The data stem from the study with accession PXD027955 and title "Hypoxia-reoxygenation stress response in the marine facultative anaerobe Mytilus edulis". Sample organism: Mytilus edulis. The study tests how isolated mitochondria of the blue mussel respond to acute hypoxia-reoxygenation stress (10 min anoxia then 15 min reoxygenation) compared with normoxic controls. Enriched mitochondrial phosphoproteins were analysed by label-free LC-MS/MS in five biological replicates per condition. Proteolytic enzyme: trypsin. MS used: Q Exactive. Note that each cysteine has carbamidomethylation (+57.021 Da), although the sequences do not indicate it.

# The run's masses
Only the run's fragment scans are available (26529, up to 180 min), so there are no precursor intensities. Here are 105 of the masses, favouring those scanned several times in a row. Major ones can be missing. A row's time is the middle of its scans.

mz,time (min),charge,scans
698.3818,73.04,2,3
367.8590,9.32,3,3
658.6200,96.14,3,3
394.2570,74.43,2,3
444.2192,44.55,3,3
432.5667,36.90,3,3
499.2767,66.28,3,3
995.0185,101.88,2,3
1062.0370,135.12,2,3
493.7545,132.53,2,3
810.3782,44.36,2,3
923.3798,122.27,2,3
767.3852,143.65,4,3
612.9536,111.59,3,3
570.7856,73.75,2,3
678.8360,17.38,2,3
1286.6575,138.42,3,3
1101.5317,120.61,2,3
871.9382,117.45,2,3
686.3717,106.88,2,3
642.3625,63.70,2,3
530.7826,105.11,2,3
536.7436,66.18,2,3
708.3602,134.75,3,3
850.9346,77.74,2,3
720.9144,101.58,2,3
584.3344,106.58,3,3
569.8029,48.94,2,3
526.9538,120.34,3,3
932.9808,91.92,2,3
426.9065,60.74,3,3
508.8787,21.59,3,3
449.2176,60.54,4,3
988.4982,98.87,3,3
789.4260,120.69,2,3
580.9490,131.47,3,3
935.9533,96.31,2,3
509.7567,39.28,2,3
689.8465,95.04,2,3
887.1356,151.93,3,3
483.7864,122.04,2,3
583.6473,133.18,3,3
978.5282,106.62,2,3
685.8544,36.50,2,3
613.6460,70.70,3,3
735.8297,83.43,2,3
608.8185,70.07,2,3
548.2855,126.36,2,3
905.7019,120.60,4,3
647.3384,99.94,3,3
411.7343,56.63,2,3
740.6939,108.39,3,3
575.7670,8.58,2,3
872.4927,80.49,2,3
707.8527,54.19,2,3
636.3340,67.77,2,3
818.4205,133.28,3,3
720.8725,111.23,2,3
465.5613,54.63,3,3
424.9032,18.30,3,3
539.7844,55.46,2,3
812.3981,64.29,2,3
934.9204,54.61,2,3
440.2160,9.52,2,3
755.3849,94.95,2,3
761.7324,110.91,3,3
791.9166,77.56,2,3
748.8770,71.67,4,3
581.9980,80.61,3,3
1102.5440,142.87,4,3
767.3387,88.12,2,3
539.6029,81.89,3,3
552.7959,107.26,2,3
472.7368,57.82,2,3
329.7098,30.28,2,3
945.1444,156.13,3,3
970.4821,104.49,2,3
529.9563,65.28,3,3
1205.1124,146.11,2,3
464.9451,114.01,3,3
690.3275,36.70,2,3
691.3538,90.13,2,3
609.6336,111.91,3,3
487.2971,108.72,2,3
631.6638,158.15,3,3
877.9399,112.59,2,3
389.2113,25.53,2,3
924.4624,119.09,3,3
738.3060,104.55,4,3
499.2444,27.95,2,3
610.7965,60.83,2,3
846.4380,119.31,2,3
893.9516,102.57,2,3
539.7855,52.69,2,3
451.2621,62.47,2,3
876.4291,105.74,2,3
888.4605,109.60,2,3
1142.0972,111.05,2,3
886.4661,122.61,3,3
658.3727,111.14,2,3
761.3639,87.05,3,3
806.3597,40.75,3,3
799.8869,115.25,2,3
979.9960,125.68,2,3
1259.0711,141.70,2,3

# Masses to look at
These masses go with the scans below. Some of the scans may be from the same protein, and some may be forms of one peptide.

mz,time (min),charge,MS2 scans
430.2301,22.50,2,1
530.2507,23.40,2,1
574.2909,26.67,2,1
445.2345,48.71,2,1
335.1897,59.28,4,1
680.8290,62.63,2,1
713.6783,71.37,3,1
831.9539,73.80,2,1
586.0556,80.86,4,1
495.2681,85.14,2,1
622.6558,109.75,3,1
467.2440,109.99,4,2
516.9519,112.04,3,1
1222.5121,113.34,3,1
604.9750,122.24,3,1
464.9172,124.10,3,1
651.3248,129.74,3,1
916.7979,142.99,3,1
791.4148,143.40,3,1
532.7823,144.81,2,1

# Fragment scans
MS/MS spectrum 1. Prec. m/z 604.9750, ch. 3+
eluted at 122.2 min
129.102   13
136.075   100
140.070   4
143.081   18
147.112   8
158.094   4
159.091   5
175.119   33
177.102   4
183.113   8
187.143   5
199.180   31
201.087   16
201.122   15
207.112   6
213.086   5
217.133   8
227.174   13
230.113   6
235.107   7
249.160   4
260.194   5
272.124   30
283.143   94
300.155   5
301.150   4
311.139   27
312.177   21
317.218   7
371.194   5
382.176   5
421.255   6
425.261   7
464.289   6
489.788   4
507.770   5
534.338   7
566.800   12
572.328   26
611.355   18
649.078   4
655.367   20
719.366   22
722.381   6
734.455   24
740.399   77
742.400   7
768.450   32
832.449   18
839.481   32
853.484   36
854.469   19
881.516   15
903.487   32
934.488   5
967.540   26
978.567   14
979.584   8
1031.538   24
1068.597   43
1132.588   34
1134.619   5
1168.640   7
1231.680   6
Fragment ions: 175.119: y1+ +R; 312.177: y2+ +H; 425.261: y3+ +L; 572.328: y4+ +F; 719.366: y5+ +M[+15.9949]; 832.449: y6+ +L; 903.487: y7+ +A; 1031.538: y8+ +Q; 1132.588: y9+ +T; 566.800: y9++; 311.139: b2+ +FY; 382.176: b3+ +A; 158.094: y1-NH3+; 655.367: y5-CH4SO+; 768.450: y6-CH4SO+; 967.540: y8-CH4SO+; 1068.597: y9-CH4SO+; 283.143: a2+; 143.081: AA internal; 183.113: VT-H2O internal; 201.087: AE internal; 201.122: VT internal; 207.112: YA-CO internal; 230.113: TQ internal; 235.107: YA internal; 272.124: AAE internal; 300.155: AEV internal; 301.150: TQA internal; 371.194: AAEV internal; 136.075: immonium Y
Candidate: FYAAEVTQALM[+15.9949]FLHR (0.99)
Source protein: Protein kinase C (MEDL_35234, A0A8S3SYU1)

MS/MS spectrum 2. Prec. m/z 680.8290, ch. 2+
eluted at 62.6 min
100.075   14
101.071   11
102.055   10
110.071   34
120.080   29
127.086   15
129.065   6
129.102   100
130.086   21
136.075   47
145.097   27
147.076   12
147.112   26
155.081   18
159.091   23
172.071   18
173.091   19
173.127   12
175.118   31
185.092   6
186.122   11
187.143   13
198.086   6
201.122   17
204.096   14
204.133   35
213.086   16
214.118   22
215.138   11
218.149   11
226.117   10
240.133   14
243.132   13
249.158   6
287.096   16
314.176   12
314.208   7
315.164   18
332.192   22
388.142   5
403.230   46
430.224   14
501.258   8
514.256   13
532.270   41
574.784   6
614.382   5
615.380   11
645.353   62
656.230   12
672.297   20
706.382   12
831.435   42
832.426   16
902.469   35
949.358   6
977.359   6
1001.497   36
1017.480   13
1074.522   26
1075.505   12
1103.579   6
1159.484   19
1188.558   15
Fragment ions: 147.112: y1+ +K; 204.133: y2+ +G; 332.192: y3+ +Q; 403.230: y4+ +A; 532.270: y5+ +E; 645.353: y6+ +L; 831.435: y7+ +W; 902.469: y8+ +A; 1074.522: y10+ +GD; 1188.558: y11+ +N; 173.091: b2+ +AT; 129.102: y1-H2O+; 130.086: y1-NH3+; 186.122: y2-H2O+; 315.164: y3-NH3+; 514.256: y5-H2O+; 314.176: y6-H2O++; 155.081: b2-H2O+; 145.097: a2+; 172.071: NG internal; 215.138: LE-CO internal; 243.132: LE internal; 287.096: NGD internal; 388.142: TNGD internal; 101.071: immonium Q; 102.055: immonium E; 159.091: immonium W
Candidate: ATNGDAWLEAQGK (0.99)
Source protein: DnaK (MEDL_37204, A0A8S3T4L3)

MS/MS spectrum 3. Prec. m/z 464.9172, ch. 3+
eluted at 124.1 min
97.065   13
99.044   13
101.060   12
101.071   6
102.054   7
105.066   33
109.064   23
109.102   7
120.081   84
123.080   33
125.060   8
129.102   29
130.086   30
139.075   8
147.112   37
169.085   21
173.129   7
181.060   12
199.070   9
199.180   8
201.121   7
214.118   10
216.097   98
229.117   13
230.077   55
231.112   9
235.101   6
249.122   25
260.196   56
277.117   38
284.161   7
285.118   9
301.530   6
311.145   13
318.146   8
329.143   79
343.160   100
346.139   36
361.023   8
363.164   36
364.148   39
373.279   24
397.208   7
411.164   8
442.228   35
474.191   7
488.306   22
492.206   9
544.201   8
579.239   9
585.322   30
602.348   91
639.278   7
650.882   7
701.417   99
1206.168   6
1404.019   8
Fragment ions: 147.112: y1+ +K; 260.196: y2+ +I; 373.279: y3+ +L; 488.306: y4+ +D; 602.348: y5+ +N; 701.417: y6+ +V; 216.097: b2+ +SQ; 363.164: b3+ +F; 492.206: b4+ +E; 579.239: b5+ +S; 129.102: y1-H2O+; 130.086: y1-NH3+; 585.322: y5-NH3+; 199.070: b2-NH3+; 346.139: b3-NH3+; 474.191: b4-H2O+; 173.129: SI-CO internal; 201.121: SI internal; 214.118: VN internal; 229.117: DL internal; 230.077: ND internal; 249.122: FE-CO internal; 277.117: FE internal; 329.143: VND internal; 343.160: NDL internal; 364.148: FES internal; 442.228: IVND internal; 101.071: immonium Q; 102.054: immonium E; 120.081: immonium F
Candidate: SQFESIVNDLIK (0.99)
Source protein: DnaK (MEDL_37204, A0A8S3T4L3)

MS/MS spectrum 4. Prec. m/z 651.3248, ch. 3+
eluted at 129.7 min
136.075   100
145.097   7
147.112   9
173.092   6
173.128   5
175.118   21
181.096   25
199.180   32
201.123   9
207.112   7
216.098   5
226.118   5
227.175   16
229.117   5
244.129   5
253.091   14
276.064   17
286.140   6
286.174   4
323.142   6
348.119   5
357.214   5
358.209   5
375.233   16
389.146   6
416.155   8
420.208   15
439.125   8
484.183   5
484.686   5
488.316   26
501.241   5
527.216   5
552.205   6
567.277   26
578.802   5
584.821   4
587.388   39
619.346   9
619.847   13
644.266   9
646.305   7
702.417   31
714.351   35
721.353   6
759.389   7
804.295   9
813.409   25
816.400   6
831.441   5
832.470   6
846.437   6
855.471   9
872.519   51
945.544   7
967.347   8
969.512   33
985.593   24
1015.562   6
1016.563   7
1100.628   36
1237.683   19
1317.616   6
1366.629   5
Fragment ions: 175.118: y1+ +R; 375.233: y3+ +TV; 488.316: y4+ +L; 587.388: y5+ +V; 702.417: y6+ +D; 872.519: y8+ +GL; 985.593: y9+ +I; 1100.628: y10+ +D; 1237.683: y11+ +H; 619.346: y11++; 439.125: b3+ +YCD; 552.205: b4+ +L; 967.347: b7+ +YHD; 484.183: b7++; 358.209: y3-NH3+; 173.128: TV-CO internal; 201.123: TV internal; 229.117: DL internal; 253.091: HD internal; 276.064: CD internal; 286.140: DIG internal; 389.146: CDL internal; 416.155: YHD internal; 136.075: immonium Y; 484.686: b7++ 13C; 619.847: y11++ 13C
Candidate: YCDLYHDIGLDVLTVR (0.99)
Source protein: Homeobox protein orthopedia B,Homeobox protein orthopedia (MEDL_34689, A0A8S3SXA3)

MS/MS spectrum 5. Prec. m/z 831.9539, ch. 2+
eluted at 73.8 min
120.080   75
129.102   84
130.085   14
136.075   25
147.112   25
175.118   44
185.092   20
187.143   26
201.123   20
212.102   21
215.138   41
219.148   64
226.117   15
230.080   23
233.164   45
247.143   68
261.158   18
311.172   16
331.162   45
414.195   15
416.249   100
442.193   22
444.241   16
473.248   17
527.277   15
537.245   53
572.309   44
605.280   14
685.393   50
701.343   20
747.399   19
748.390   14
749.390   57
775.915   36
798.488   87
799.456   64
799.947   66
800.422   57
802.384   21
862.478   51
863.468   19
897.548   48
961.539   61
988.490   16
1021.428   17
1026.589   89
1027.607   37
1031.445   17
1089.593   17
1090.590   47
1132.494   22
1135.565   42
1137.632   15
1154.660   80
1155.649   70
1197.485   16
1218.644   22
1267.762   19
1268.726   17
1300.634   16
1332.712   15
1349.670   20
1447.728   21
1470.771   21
Fragment ions: 175.118: y1+ +R; 537.245: y5+; 749.390: y7+ +LV; 862.478: y8+ +I; 961.539: y9+ +V; 1090.590: y10+ +E; 1218.644: y11+ +Q; 331.162: b3+ +KSD; 444.241: b4+ +I; 572.309: b5+ +Q; 701.343: b6+ +E; 800.422: b7+ +V; 1026.589: b9+ +IL; 473.248: y5-CH4SO+; 685.393: y7-CH4SO+; 897.548: y9-CH4SO+; 1470.771: b14-NH3+; 416.249: a4+
Candidate: KSDIQEVILVGGM[+15.9949]TR at M+1 (0.99)
Source protein: DnaK (MEDL_37204, A0A8S3T4L3)

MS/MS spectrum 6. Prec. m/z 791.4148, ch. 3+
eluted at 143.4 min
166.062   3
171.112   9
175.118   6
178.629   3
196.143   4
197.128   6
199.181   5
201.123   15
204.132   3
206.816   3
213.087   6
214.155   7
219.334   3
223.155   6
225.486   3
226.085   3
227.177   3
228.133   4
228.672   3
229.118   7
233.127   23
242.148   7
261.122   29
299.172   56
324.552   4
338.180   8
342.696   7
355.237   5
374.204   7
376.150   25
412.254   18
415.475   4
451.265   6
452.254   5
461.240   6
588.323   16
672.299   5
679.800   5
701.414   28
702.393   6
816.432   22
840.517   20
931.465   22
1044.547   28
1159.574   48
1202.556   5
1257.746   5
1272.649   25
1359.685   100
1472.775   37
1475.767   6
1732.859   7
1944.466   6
Fragment ions: 175.118: y1+ +R; 338.180: y2+ +Y; 451.265: y3+ +I; 588.323: y4+ +H; 701.414: y5+ +I; 816.432: y6+ +D; 931.465: y7+ +D; 1044.547: y8+ +L; 1159.574: y9+ +D; 1272.649: y10+ +I; 1359.685: y11+ +S; 1472.775: y12+ +I; 1732.859: y14+ +PY; 171.112: b2+ +AV; 299.172: b3+ +Q; 412.254: b4+ +L; 342.696: y5-NH3++; 201.123: IS internal; 213.087: DP internal; 214.155: QL-CO internal; 228.133: VQ internal; 229.118: ID internal; 233.127: PY-CO internal; 242.148: QL internal; 261.122: PY internal; 374.204: PYI internal; 376.150: DPY internal; 461.240: PYIS internal
Candidate: AVQLIDPYISIDLDDIHIYR (0.90)
Source protein: Protein kinase C (MEDL_35234, A0A8S3SYU1)

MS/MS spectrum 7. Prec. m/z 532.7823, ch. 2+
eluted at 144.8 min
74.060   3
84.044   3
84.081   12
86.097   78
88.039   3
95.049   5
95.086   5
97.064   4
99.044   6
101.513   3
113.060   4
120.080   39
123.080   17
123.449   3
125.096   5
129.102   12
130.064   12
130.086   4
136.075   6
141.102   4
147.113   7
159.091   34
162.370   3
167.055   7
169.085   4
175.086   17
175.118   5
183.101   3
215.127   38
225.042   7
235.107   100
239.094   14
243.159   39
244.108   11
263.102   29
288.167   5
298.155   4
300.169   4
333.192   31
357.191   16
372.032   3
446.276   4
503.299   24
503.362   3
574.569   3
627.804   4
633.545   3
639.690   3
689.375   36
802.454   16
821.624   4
Fragment ions: 147.113: y1+ +K; 333.192: y2+ +W; 446.276: y3+ +L; 503.299: y4+ +G; 689.375: y5+ +W; 802.454: y6+ +I; 263.102: b2+ +DF; 129.102: y1-H2O+; 130.086: y1-NH3+; 88.039: a1+; 235.107: a2+; 244.108: WG internal; 300.169: IW internal; 357.191: IWG internal; 84.081: immonium K-NH3; 86.097: immonium L/I; 120.080: immonium F; 159.091: immonium W
Candidate: DFIWGLWK (0.99)
Source protein: Protein kinase C (MEDL_35234, A0A8S3SYU1)

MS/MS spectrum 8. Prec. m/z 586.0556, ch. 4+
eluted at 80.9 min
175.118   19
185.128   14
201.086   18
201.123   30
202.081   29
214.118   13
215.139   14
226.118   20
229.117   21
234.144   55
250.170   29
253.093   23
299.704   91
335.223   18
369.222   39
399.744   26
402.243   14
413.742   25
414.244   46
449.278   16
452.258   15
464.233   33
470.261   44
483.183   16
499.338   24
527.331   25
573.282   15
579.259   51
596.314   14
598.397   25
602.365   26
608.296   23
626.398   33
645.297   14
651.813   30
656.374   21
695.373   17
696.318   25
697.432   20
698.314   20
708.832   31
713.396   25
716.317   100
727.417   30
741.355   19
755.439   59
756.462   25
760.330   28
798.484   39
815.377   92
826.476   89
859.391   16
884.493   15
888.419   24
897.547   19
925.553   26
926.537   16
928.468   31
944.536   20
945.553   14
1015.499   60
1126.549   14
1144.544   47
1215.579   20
Fragment ions: 234.144: y2+ +SK; 464.233: y4+ +TE; 579.259: y5+ +D; 716.317: y6+ +H; 815.377: y7+ +V; 928.468: y8+ +I; 1015.499: y9+ +S; 1144.544: y10+ +E; 1215.579: y11+ +A; 608.296: y11++; 651.813: y12++ +S; 708.832: y13++ +N; 414.244: b3+ +RKE; 527.331: b4+ +I; 626.398: b5+ +V; 755.439: b6+ +E; 826.476: b7+ +A; 413.742: b7++; 925.553: b8+ +V; 698.314: y6-H2O+; 1126.549: y10-H2O+; 369.222: b6-H2O++; 499.338: a4+; 798.484: a7+; 897.547: a8+; 201.086: EA internal; 201.123: SI internal; 202.081: NS internal; 214.118: VN internal; 229.117: VE internal; 253.093: HD internal; 483.183: HDTE internal
Candidate: RKEIVEAVNSAESIVHDTESK (0.99)
Source protein: DnaK (MEDL_37204, A0A8S3T4L3)

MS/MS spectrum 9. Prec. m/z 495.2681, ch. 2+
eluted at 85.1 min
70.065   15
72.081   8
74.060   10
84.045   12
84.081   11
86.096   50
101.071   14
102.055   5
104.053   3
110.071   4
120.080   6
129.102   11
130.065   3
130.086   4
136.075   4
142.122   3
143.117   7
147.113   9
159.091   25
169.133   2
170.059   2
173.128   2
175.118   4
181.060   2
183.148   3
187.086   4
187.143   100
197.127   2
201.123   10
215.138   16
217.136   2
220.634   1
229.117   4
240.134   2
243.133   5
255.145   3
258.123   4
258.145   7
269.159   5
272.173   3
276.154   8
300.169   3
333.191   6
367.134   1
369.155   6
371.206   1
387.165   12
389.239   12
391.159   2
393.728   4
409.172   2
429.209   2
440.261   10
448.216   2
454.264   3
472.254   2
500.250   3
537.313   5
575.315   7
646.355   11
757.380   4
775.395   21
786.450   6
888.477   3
Fragment ions: 147.113: y1+ +K; 276.154: y2+ +E; 389.239: y3+ +L; 575.315: y4+ +W; 646.355: y5+ +A; 775.395: y6+ +E; 888.477: y7+ +L; 215.138: b2+ +TL; 129.102: y1-H2O+; 130.086: y1-NH3+; 258.145: y2-H2O+; 757.380: y6-H2O+; 197.127: b2-H2O+; 74.060: a1+; 187.143: a2+; 243.133: LE internal; 258.123: AW internal; 272.173: WL-CO internal; 300.169: WL internal; 369.155: EAW-H2O internal; 371.206: AWL internal; 387.165: EAW internal; 429.209: WLE internal; 500.250: LEAW internal; 84.045: immonium E-H2O; 84.081: immonium K-NH3; 86.096: immonium L/I; 102.055: immonium E; 159.091: immonium W
Candidate: TLEAWLEK (0.99)
Source protein: Uncharacterized protein (MEDL_50208, A0A8S3TVX0)

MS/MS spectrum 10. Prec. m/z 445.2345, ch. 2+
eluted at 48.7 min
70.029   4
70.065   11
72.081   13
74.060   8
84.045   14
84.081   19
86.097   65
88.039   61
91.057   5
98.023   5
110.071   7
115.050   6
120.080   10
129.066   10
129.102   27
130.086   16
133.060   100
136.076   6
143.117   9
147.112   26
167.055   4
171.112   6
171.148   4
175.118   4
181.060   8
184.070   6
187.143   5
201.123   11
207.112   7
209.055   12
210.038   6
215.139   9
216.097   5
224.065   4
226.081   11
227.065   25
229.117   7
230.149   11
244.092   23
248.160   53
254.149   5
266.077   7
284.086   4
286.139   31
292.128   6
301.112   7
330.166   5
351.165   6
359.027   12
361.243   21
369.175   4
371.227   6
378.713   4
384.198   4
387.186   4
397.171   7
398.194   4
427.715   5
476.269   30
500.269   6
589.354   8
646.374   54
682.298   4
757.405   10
Fragment ions: 147.112: y1+ +K; 248.160: y2+ +T; 361.243: y3+ +I; 476.269: y4+ +D; 589.354: y5+ +I; 646.374: y6+ +G; 244.092: b2+ +DQ; 301.112: b3+ +G; 129.102: y1-H2O+; 130.086: y1-NH3+; 230.149: y2-H2O+; 757.405: y7-NH3+; 378.713: y7-H2O++; 226.081: b2-H2O+; 227.065: b2-NH3+; 284.086: b3-NH3+; 397.171: b4-NH3+; 88.039: a1+; 216.097: a2+; 143.117: GI-CO internal; 171.112: GI internal; 187.143: IT-CO internal; 201.123: ID-CO internal; 215.139: IT internal; 229.117: ID internal; 286.139: GID internal; 330.166: DIT internal; 74.060: immonium T; 84.045: immonium Q-NH3; 84.081: immonium K-NH3; 86.097: immonium L/I
Candidate: DQGIDITK (0.99)
Source protein: DnaK (MEDL_37204, A0A8S3T4L3)

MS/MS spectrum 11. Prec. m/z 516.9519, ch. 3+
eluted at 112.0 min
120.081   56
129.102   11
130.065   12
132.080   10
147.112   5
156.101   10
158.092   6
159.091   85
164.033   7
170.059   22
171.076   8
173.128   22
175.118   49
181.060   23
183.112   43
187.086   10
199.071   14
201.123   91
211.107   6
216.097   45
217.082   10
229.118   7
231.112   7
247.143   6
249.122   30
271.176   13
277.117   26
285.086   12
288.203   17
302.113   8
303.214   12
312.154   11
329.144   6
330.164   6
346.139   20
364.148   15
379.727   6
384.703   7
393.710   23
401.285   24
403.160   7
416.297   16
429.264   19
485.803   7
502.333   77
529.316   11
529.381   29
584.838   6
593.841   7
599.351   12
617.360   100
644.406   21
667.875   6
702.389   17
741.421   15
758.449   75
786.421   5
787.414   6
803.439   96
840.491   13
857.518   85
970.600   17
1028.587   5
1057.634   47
Against scan 3, this peptide measures about 156.10 Da heavier. Recurring here: scan 3's b2+. Moved by the same mass: that scan's y1+ to 303.214 (y2+ here), y2+ to 416.297 (y3+ here), y3+ to 529.381 (y4+ here), y4+ to 644.406 (y5+ here), y5+ to 758.449 (y6+ here).
Fragment ions: 175.118: y1+ +R; 303.214: y2+ +K; 416.297: y3+ +I; 529.381: y4+ +L; 644.406: y5+ +D; 758.449: y6+ +N; 379.727: y6++; 857.518: y7+ +V; 429.264: y7++; 970.600: y8+ +I; 485.803: y8++; 1057.634: y9+ +S; 529.316: y9++; 593.841: y10++ +E; 216.097: b2+ +SQ; 158.092: y1-NH3+; 741.421: y6-NH3+; 840.491: y7-NH3+; 584.838: y10-H2O++; 199.071: b2-NH3+; 346.139: b3-NH3+; 312.154: ESI-H2O internal; 329.144: VND internal; 330.164: ESI internal; 364.148: FES internal; 120.081: immonium F
Candidate: SQFESIVNDLIKR (0.99)
Source protein: DnaK (MEDL_37204, A0A8S3T4L3)
Further peaks fit a co-eluting peptide: EVWDTLLR/2 at m/z 516.28, with 229.118: b2+; 288.203: y2+; 401.285: y3+; 502.333: y4+; 617.360: y5+; 803.439: y6+

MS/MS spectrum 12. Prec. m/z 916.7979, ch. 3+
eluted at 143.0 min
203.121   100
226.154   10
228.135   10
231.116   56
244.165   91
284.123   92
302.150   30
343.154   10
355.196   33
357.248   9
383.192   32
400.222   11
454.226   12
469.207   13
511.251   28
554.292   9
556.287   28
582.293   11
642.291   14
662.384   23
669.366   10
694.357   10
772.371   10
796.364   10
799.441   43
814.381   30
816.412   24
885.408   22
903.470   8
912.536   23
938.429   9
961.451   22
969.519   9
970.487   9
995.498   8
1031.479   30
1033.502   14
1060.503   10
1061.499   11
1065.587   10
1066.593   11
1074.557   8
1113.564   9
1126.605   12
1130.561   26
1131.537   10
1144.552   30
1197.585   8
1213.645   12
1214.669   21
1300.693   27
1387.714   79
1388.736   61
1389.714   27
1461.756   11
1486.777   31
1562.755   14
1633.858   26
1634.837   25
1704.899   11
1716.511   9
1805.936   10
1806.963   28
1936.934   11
Fragment ions: 244.165: y2+ +PK; 357.248: y3+ +L; 662.384: y6+ +SFA; 799.441: y7+ +H; 400.222: y7++; 912.536: y8+ +L; 1126.605: y10+ +DV; 1213.645: y11+ +S; 1300.693: y12+ +S; 1387.714: y13+ +S; 694.357: y13++; 1486.777: y14+ +V; 1633.858: y15+ +F; 1704.899: y16+ +A; 1805.936: y17+ +T; 903.470: y17++; 816.412: y23+++; 231.116: b2+ +MV; 302.150: b3+ +A; 226.154: y2-H2O+; 1131.537: y21-NH3++; 203.121: a2+; 228.135: VQ internal; 284.123: PAD internal; 383.192: PADV internal; 511.251: PADVQ internal; 642.291: PADVQM internal
Candidate: MVAPADVQMTAFVSSSDVLHSFALPK (0.99)
Source protein: Cytochrome c oxidase subunit 2 (COII, Q00227)

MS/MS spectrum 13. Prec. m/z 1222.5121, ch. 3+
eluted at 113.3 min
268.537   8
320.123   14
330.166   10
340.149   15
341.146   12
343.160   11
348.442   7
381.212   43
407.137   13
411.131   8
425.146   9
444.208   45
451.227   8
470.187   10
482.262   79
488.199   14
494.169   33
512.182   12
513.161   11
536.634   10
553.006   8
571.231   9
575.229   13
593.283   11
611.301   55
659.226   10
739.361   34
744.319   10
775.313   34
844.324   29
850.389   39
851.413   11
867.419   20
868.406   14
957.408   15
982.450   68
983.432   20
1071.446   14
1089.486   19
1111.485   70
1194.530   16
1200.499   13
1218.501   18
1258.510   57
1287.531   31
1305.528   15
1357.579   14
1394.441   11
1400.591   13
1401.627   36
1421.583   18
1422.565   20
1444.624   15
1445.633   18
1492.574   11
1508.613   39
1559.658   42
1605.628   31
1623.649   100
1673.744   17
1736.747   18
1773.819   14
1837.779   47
Fragment ions: 381.212: y3+ +FSK; 482.262: y4+ +T; 611.301: y5+ +E; 739.361: y6+ +Q; 867.419: y7+ +Q; 982.450: y8+ +D; 1111.485: y9+ +E; 1258.510: y10+ +M[+15.9949]; 1421.583: y11+ +Y; 1508.613: y12+ +S; 1623.649: y13+ +D; 1736.747: y14+ +I; 1837.779: y15+ +T; 343.160: b3+ +NLD; 444.208: b4+ +T; 1218.501: b12+; 1305.528: b13+ +S; 593.283: y5-H2O+; 850.389: y7-NH3+; 1194.530: y10-CH4SO+; 1357.579: y11-CH4SO+; 1444.624: y12-CH4SO+; 1605.628: y13-H2O+; 1071.446: b11-H2O+; 1200.499: b12-H2O+; 1287.531: b13-H2O+; 1400.591: b14-H2O+; 330.166: LDT internal; 407.137: CYT-H2O internal; 411.131: SCY internal; 425.146: CYT internal; 488.199: PSSSE internal; 512.182: SCYT internal; 513.161: DSYM[+15.9949] internal; 575.229: PSSSES internal; 1445.633: y12-CH4SO+ 13C
Candidate: NLDTPSSSESAESISCYTIDSYM[+15.9949]EDQQETFSK (0.99)
Source protein: Cytochrome c oxidase subunit 2 (COII, Q00227)

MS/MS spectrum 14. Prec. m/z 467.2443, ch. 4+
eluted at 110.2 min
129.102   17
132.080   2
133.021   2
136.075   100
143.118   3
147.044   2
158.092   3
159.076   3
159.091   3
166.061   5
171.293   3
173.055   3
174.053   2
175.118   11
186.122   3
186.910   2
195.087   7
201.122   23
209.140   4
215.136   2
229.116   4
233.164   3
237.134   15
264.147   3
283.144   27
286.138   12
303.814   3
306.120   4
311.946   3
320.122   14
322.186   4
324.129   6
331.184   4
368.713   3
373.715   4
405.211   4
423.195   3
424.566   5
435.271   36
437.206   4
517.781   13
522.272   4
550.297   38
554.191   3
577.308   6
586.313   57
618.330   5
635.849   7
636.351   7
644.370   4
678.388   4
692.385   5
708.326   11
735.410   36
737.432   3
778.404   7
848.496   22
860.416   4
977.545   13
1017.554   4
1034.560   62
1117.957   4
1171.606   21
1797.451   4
Fragment ions: 175.118: y1+ +R; 322.186: y2+ +F; 435.271: y3+ +L; 550.297: y4+ +D; 678.388: y5+ +K; 735.410: y6+ +G; 848.496: y7+ +L; 977.545: y8+ +E; 1034.560: y9+ +G; 517.781: y9++; 1171.606: y10+ +H; 586.313: y10++; 635.849: y11++ +V; 692.385: y12++ +I; 778.404: y14++ +GD; 158.092: y1-NH3+; 331.184: y5-NH3++; 1017.554: y9-NH3+; 577.308: y10-H2O++; 283.144: a2+; 173.055: GD internal; 186.122: GK internal; 195.087: HG internal; 201.122: DI-CO internal; 209.140: VH-CO internal; 229.116: DI internal; 237.134: VH internal; 286.138: GDI internal; 306.120: HGE-H2O internal; 320.122: FGD internal; 324.129: HGE internal; 423.195: VHGE internal; 136.075: immonium Y; 636.351: y11++ 13C
Candidate: YFGDIVHGELGKDLFR (0.99)
Source protein: Cytochrome c oxidase subunit 2 (COII, Q00227)

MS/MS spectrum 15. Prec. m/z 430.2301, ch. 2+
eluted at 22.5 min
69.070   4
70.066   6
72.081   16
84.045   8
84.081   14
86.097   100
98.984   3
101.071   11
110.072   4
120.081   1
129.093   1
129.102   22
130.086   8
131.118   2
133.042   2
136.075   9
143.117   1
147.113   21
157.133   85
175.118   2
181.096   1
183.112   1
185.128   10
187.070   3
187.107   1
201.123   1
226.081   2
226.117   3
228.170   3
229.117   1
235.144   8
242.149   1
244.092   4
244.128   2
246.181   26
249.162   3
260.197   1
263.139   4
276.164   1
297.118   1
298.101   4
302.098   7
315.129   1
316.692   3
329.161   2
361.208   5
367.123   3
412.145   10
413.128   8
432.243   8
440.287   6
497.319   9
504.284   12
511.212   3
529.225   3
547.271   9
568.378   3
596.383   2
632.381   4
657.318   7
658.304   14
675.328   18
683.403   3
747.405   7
Fragment ions: 147.113: y1+ +K; 246.181: y2+ +V; 361.208: y3+ +D; 432.243: y4+ +A; 547.271: y5+ +D; 675.328: y6+ +Q; 185.128: b2+ +AI; 129.102: y1-H2O+; 130.086: y1-NH3+; 228.170: y2-H2O+; 657.318: y6-H2O+; 658.304: y6-NH3+; 329.161: y6-H2O++; 157.133: a2+; 187.070: DA internal; 242.149: IQ internal; 244.092: QD internal; 302.098: DAD internal; 315.129: QDA internal; 72.081: immonium V; 84.045: immonium Q-NH3; 84.081: immonium K-NH3; 86.097: immonium L/I; 101.071: immonium Q
Candidate: AIQDADVK (0.99)
Source protein: DnaK (MEDL_37204, A0A8S3T4L3)

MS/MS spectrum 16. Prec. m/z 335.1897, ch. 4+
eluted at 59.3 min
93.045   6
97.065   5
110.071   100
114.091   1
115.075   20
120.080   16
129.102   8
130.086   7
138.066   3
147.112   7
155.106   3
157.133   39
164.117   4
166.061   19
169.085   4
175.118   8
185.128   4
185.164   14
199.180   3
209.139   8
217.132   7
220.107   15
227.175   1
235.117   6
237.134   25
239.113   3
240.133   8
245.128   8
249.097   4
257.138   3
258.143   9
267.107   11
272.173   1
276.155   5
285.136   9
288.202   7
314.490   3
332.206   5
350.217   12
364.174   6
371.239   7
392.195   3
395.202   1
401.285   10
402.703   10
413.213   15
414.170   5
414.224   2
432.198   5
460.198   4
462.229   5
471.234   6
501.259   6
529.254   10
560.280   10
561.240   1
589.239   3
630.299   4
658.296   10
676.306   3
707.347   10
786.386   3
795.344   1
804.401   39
Fragment ions: 147.112: y1+ +K; 276.155: y2+ +E; 413.213: y3+ +H; 560.280: y4+ +F; 707.347: y5+ +F; 804.401: y6+ +P; 402.703: y6++; 471.234: y7++ +H; 314.490: y7+++; 185.128: b2+ +AI; 129.102: y1-H2O+; 130.086: y1-NH3+; 258.143: y2-H2O+; 395.202: y3-H2O+; 786.386: y6-H2O+; 462.229: y7-H2O++; 157.133: a2+; 199.180: IL-CO internal; 209.139: VH-CO internal; 217.132: PF-CO internal; 227.175: IL internal; 235.117: HP internal; 237.134: VH internal; 239.113: HE-CO internal; 245.128: PF internal; 249.097: HE-H2O internal; 257.138: FH-CO internal; 267.107: HE internal; 285.136: FH internal; 350.217: LVH internal; 392.195: PFF internal; 432.198: FFH internal; 529.254: HPFF internal; 561.240: FFHE internal; 658.296: PFFHE internal; 110.071: immonium H; 120.080: immonium F
Candidate: AILVHPFFHEK (0.99)
Source protein: Protein kinase C (MEDL_35234, A0A8S3SYU1)

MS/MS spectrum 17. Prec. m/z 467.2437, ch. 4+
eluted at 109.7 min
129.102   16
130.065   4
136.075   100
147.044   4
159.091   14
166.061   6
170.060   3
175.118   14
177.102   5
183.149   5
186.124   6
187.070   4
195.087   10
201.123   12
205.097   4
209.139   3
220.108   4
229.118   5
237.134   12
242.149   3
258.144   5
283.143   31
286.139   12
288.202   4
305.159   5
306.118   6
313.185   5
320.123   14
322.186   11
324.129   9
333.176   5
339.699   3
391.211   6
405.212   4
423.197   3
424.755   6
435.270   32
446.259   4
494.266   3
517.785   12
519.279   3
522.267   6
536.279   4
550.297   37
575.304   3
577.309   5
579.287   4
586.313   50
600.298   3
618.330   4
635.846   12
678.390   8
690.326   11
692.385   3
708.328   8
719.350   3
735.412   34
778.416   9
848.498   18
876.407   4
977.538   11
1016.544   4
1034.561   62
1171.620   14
Same precursor as scan 14. The peaks in common include scan 14's y8+, y9+, y9++, y10+, y10++, y11++, y12++ and y14++.
Fragment ions: 175.118: y1+ +R; 322.186: y2+ +F; 435.270: y3+ +L; 550.297: y4+ +D; 678.390: y5+ +K; 339.699: y5++; 735.412: y6+ +G; 848.498: y7+ +L; 424.755: y7++; 977.538: y8+ +E; 1034.561: y9+ +G; 517.785: y9++; 1171.620: y10+ +H; 586.313: y10++; 391.211: y10+++; 635.846: y11++ +V; 692.385: y12++ +I; 778.416: y14++ +GD; 519.279: y14+++; 305.159: y2-NH3+; 1016.544: y9-H2O+; 577.309: y10-H2O++; 283.143: a2+; 177.102: FG-CO internal; 186.124: GK internal; 187.070: GE internal; 195.087: HG internal; 201.123: DI-CO internal; 205.097: FG internal; 209.139: VH-CO internal; 229.118: DI internal; 237.134: VH internal; 286.139: GDI internal; 306.118: HGE-H2O internal; 320.123: FGD internal; 324.129: HGE internal; 423.197: VHGE internal; 136.075: immonium Y
Candidate: YFGDIVHGELGKDLFR (0.99)
Source protein: Cytochrome c oxidase subunit 2 (COII, Q00227)

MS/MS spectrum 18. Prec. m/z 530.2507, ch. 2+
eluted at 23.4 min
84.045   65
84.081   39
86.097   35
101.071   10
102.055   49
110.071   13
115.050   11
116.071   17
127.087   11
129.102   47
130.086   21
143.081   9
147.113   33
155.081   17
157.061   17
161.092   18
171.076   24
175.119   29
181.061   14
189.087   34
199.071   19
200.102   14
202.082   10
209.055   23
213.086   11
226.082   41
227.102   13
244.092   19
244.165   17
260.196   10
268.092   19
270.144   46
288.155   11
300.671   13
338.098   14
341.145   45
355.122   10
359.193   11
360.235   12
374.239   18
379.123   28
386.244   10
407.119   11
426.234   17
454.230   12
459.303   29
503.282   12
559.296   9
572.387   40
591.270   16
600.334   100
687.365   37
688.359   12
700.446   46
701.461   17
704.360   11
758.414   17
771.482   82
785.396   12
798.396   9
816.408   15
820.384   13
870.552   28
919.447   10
Fragment ions: 147.113: y1+ +K; 260.196: y2+ +I; 374.239: y3+ +N; 503.282: y4+ +E; 600.334: y5+ +P; 300.671: y5++; 687.365: y6+ +S; 816.408: y7+ +E; 244.092: b2+ +EN; 129.102: y1-H2O+; 130.086: y1-NH3+; 798.396: y7-H2O+; 226.082: b2-H2O+; 355.122: b3-H2O+; 102.055: a1+; 341.145: PEN internal; 454.230: PENI internal; 84.045: immonium E-H2O; 84.081: immonium K-NH3; 86.097: immonium L/I
Candidate: ENESPENIK (0.99)
Source protein: DnaK (MEDL_37204, A0A8S3T4L3)

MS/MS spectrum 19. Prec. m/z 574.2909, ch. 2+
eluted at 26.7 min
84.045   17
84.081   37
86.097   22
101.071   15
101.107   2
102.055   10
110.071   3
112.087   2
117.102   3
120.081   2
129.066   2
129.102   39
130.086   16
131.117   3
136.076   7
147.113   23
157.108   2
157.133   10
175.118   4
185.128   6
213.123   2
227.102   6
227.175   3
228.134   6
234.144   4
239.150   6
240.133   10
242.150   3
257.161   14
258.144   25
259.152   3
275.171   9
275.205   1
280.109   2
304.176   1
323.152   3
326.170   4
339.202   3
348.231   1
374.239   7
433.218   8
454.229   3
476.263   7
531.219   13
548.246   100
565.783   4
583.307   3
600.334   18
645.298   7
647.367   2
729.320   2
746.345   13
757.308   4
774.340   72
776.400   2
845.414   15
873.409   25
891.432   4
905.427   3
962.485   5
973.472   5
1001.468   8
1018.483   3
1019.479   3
Fragment ions: 147.113: y1+ +K; 275.171: y2+ +Q; 374.239: y3+ +V; 600.334: y5+ +PE; 304.176: b2+ +RF; 433.218: b3+ +E; 548.246: b4+ +D; 645.298: b5+ +P; 323.152: b5++; 774.340: b6+ +E; 873.409: b7+ +V; 1001.468: b8+ +Q; 129.102: y1-H2O+; 130.086: y1-NH3+; 257.161: y2-H2O+; 258.144: y2-NH3+; 583.307: y5-NH3+; 531.219: b4-NH3+; 757.308: b6-NH3+; 746.345: a6+; 845.414: a7+; 973.472: a8+; 227.102: PE internal; 228.134: VQ internal; 326.170: PEV internal; 454.229: PEVQ internal; 84.045: immonium E-H2O; 84.081: immonium K-NH3; 101.071: immonium Q; 101.107: immonium K; 102.055: immonium E; 112.087: immonium R-NH3; 120.081: immonium F
Candidate: RFEDPEVQK (0.99)
Source protein: DnaK (MEDL_37204, A0A8S3T4L3)

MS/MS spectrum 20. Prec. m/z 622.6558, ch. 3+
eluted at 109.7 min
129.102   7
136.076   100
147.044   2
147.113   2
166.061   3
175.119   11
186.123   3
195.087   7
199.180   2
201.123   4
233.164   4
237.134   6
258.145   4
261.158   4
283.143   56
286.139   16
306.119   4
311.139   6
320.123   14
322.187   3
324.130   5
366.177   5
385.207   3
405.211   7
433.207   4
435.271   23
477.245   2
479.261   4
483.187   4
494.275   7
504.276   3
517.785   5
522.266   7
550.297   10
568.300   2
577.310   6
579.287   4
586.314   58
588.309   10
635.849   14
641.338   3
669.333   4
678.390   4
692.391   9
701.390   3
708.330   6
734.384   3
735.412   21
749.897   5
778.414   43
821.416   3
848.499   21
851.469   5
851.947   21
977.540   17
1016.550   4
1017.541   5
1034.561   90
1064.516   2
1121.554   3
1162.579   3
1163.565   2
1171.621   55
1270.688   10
The same neutral mass as scan 17, at another charge and at about the same time. Recurring here: that scan's y8+, y9+, y9++, y10+, y10++, y11++, y12++ and y14++.
Fragment ions: 175.119: y1+ +R; 322.187: y2+ +F; 435.271: y3+ +L; 550.297: y4+ +D; 678.390: y5+ +K; 735.412: y6+ +G; 848.499: y7+ +L; 977.540: y8+ +E; 1034.561: y9+ +G; 517.785: y9++; 1171.621: y10+ +H; 586.314: y10++; 1270.688: y11+ +V; 635.849: y11++; 692.391: y12++ +I; 749.897: y13++ +D; 778.414: y14++ +G; 851.947: y15++ +F; 568.300: y15+++; 311.139: b2+ +YF; 483.187: b4+ +GD; 1016.550: y9-H2O+; 1017.541: y9-NH3+; 577.310: y10-H2O++; 283.143: a2+; 186.123: GK internal; 195.087: HG internal; 233.164: LF-CO internal; 237.134: VH internal; 261.158: LF internal; 286.139: GDI internal; 306.119: HGE-H2O internal; 320.123: FGD internal; 324.130: HGE internal; 385.207: GDIV internal; 433.207: FGDI internal; 136.076: immonium Y
Candidate: YFGDIVHGELGKDLFR (0.99)
Source protein: Cytochrome c oxidase subunit 2 (COII, Q00227)

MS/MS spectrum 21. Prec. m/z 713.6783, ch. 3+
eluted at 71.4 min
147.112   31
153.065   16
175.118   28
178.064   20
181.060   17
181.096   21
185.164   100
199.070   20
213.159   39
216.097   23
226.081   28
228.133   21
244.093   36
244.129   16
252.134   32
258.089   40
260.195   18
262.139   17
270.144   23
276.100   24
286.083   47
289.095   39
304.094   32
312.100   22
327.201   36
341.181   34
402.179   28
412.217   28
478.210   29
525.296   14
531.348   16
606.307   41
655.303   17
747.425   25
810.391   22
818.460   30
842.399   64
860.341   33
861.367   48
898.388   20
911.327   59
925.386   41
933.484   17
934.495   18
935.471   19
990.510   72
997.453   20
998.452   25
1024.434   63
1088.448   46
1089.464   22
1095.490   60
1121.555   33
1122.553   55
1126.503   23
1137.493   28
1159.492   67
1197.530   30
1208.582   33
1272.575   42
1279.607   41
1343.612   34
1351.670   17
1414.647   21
Fragment ions: 147.112: y1+ +K; 262.139: y2+ +D; 478.210: y4+ +SE; 606.307: y5+ +K; 925.386: y8+ +GM[+15.9949]D; 1088.448: y9+ +Y; 1159.492: y10+ +A; 1272.575: y11+ +L; 1343.612: y12+ +A; 1414.647: y13+ +A; 842.399: y16++ +PTA; 213.159: b2+ +VI; 327.201: b3+ +N; 244.129: y2-H2O+; 1095.490: y10-CH4SO+; 1208.582: y11-CH4SO+; 1279.607: y12-CH4SO+; 810.391: y16-CH4SO++; 185.164: a2+; 252.134: PTA-H2O internal; 270.144: PTA internal; 341.181: PTAA internal; 412.217: PTAAA internal
Candidate: VINEPTAAALAYGM[+15.9949]DKSEDK (0.99)
Source protein: DnaK (MEDL_37204, A0A8S3T4L3)

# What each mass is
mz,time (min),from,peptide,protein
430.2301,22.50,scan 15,AIQDADVK,DnaK (A0A8S3T4L3)
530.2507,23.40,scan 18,ENESPENIK,DnaK (A0A8S3T4L3)
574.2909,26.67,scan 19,RFEDPEVQK,DnaK (A0A8S3T4L3)
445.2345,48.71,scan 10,DQGIDITK,DnaK (A0A8S3T4L3)
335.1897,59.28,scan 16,AILVHPFFHEK,Protein kinase C (A0A8S3SYU1)
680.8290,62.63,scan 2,ATNGDAWLEAQGK,DnaK (A0A8S3T4L3)
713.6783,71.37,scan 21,VINEPTAAALAYGM[+15.9949]DKSEDK,DnaK (A0A8S3T4L3)
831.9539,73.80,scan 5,KSDIQEVILVGGM[+15.9949]TR at M+1,DnaK (A0A8S3T4L3)
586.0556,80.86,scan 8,RKEIVEAVNSAESIVHDTESK,DnaK (A0A8S3T4L3)
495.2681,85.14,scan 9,TLEAWLEK,Uncharacterized protein (A0A8S3TVX0)
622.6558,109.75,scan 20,YFGDIVHGELGKDLFR,COII
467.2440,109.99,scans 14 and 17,YFGDIVHGELGKDLFR,COII
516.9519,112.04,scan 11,SQFESIVNDLIKR,DnaK (A0A8S3T4L3)
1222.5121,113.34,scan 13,NLDTPSSSESAESISCYTIDSYM[+15.9949]EDQQETFSK,COII
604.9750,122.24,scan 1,FYAAEVTQALM[+15.9949]FLHR,Protein kinase C (A0A8S3SYU1)
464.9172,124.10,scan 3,SQFESIVNDLIK,DnaK (A0A8S3T4L3)
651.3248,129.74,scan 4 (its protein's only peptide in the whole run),YCDLYHDIGLDVLTVR,"Homeobox protein orthopedia B,Homeobox protein orthopedia (A0A8S3SXA3) (rests on one peptide)"
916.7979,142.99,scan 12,MVAPADVQMTAFVSSSDVLHSFALPK,COII
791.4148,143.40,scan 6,AVQLIDPYISIDLDDIHIYR,Protein kinase C (A0A8S3SYU1)
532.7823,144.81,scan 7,DFIWGLWK,Protein kinase C (A0A8S3SYU1)

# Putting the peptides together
- Scans 1, 6, 7 and 16: 4 peptides of Protein kinase C (MEDL_35234, A0A8S3SYU1). These scans cover residues 34-53, 190-197, 477-491 and 627-637 of its 712 residues.
- Scans 2, 3, 5, 8, 10, 11, 15, 18, 19 and 21: 10 peptides of DnaK (MEDL_37204, A0A8S3T4L3). These scans cover residues 125-133, 145-157, 217-236, 291-298, 347-359, 367-389, 575-595 and 626-634 of its 697 residues.
- Scans 12, 13, 14, 17 and 20: 3 peptides of Cytochrome c oxidase subunit 2 (COII, Q00227). These scans cover residues 8-23, 114-145 and 157-182 of its 242 residues.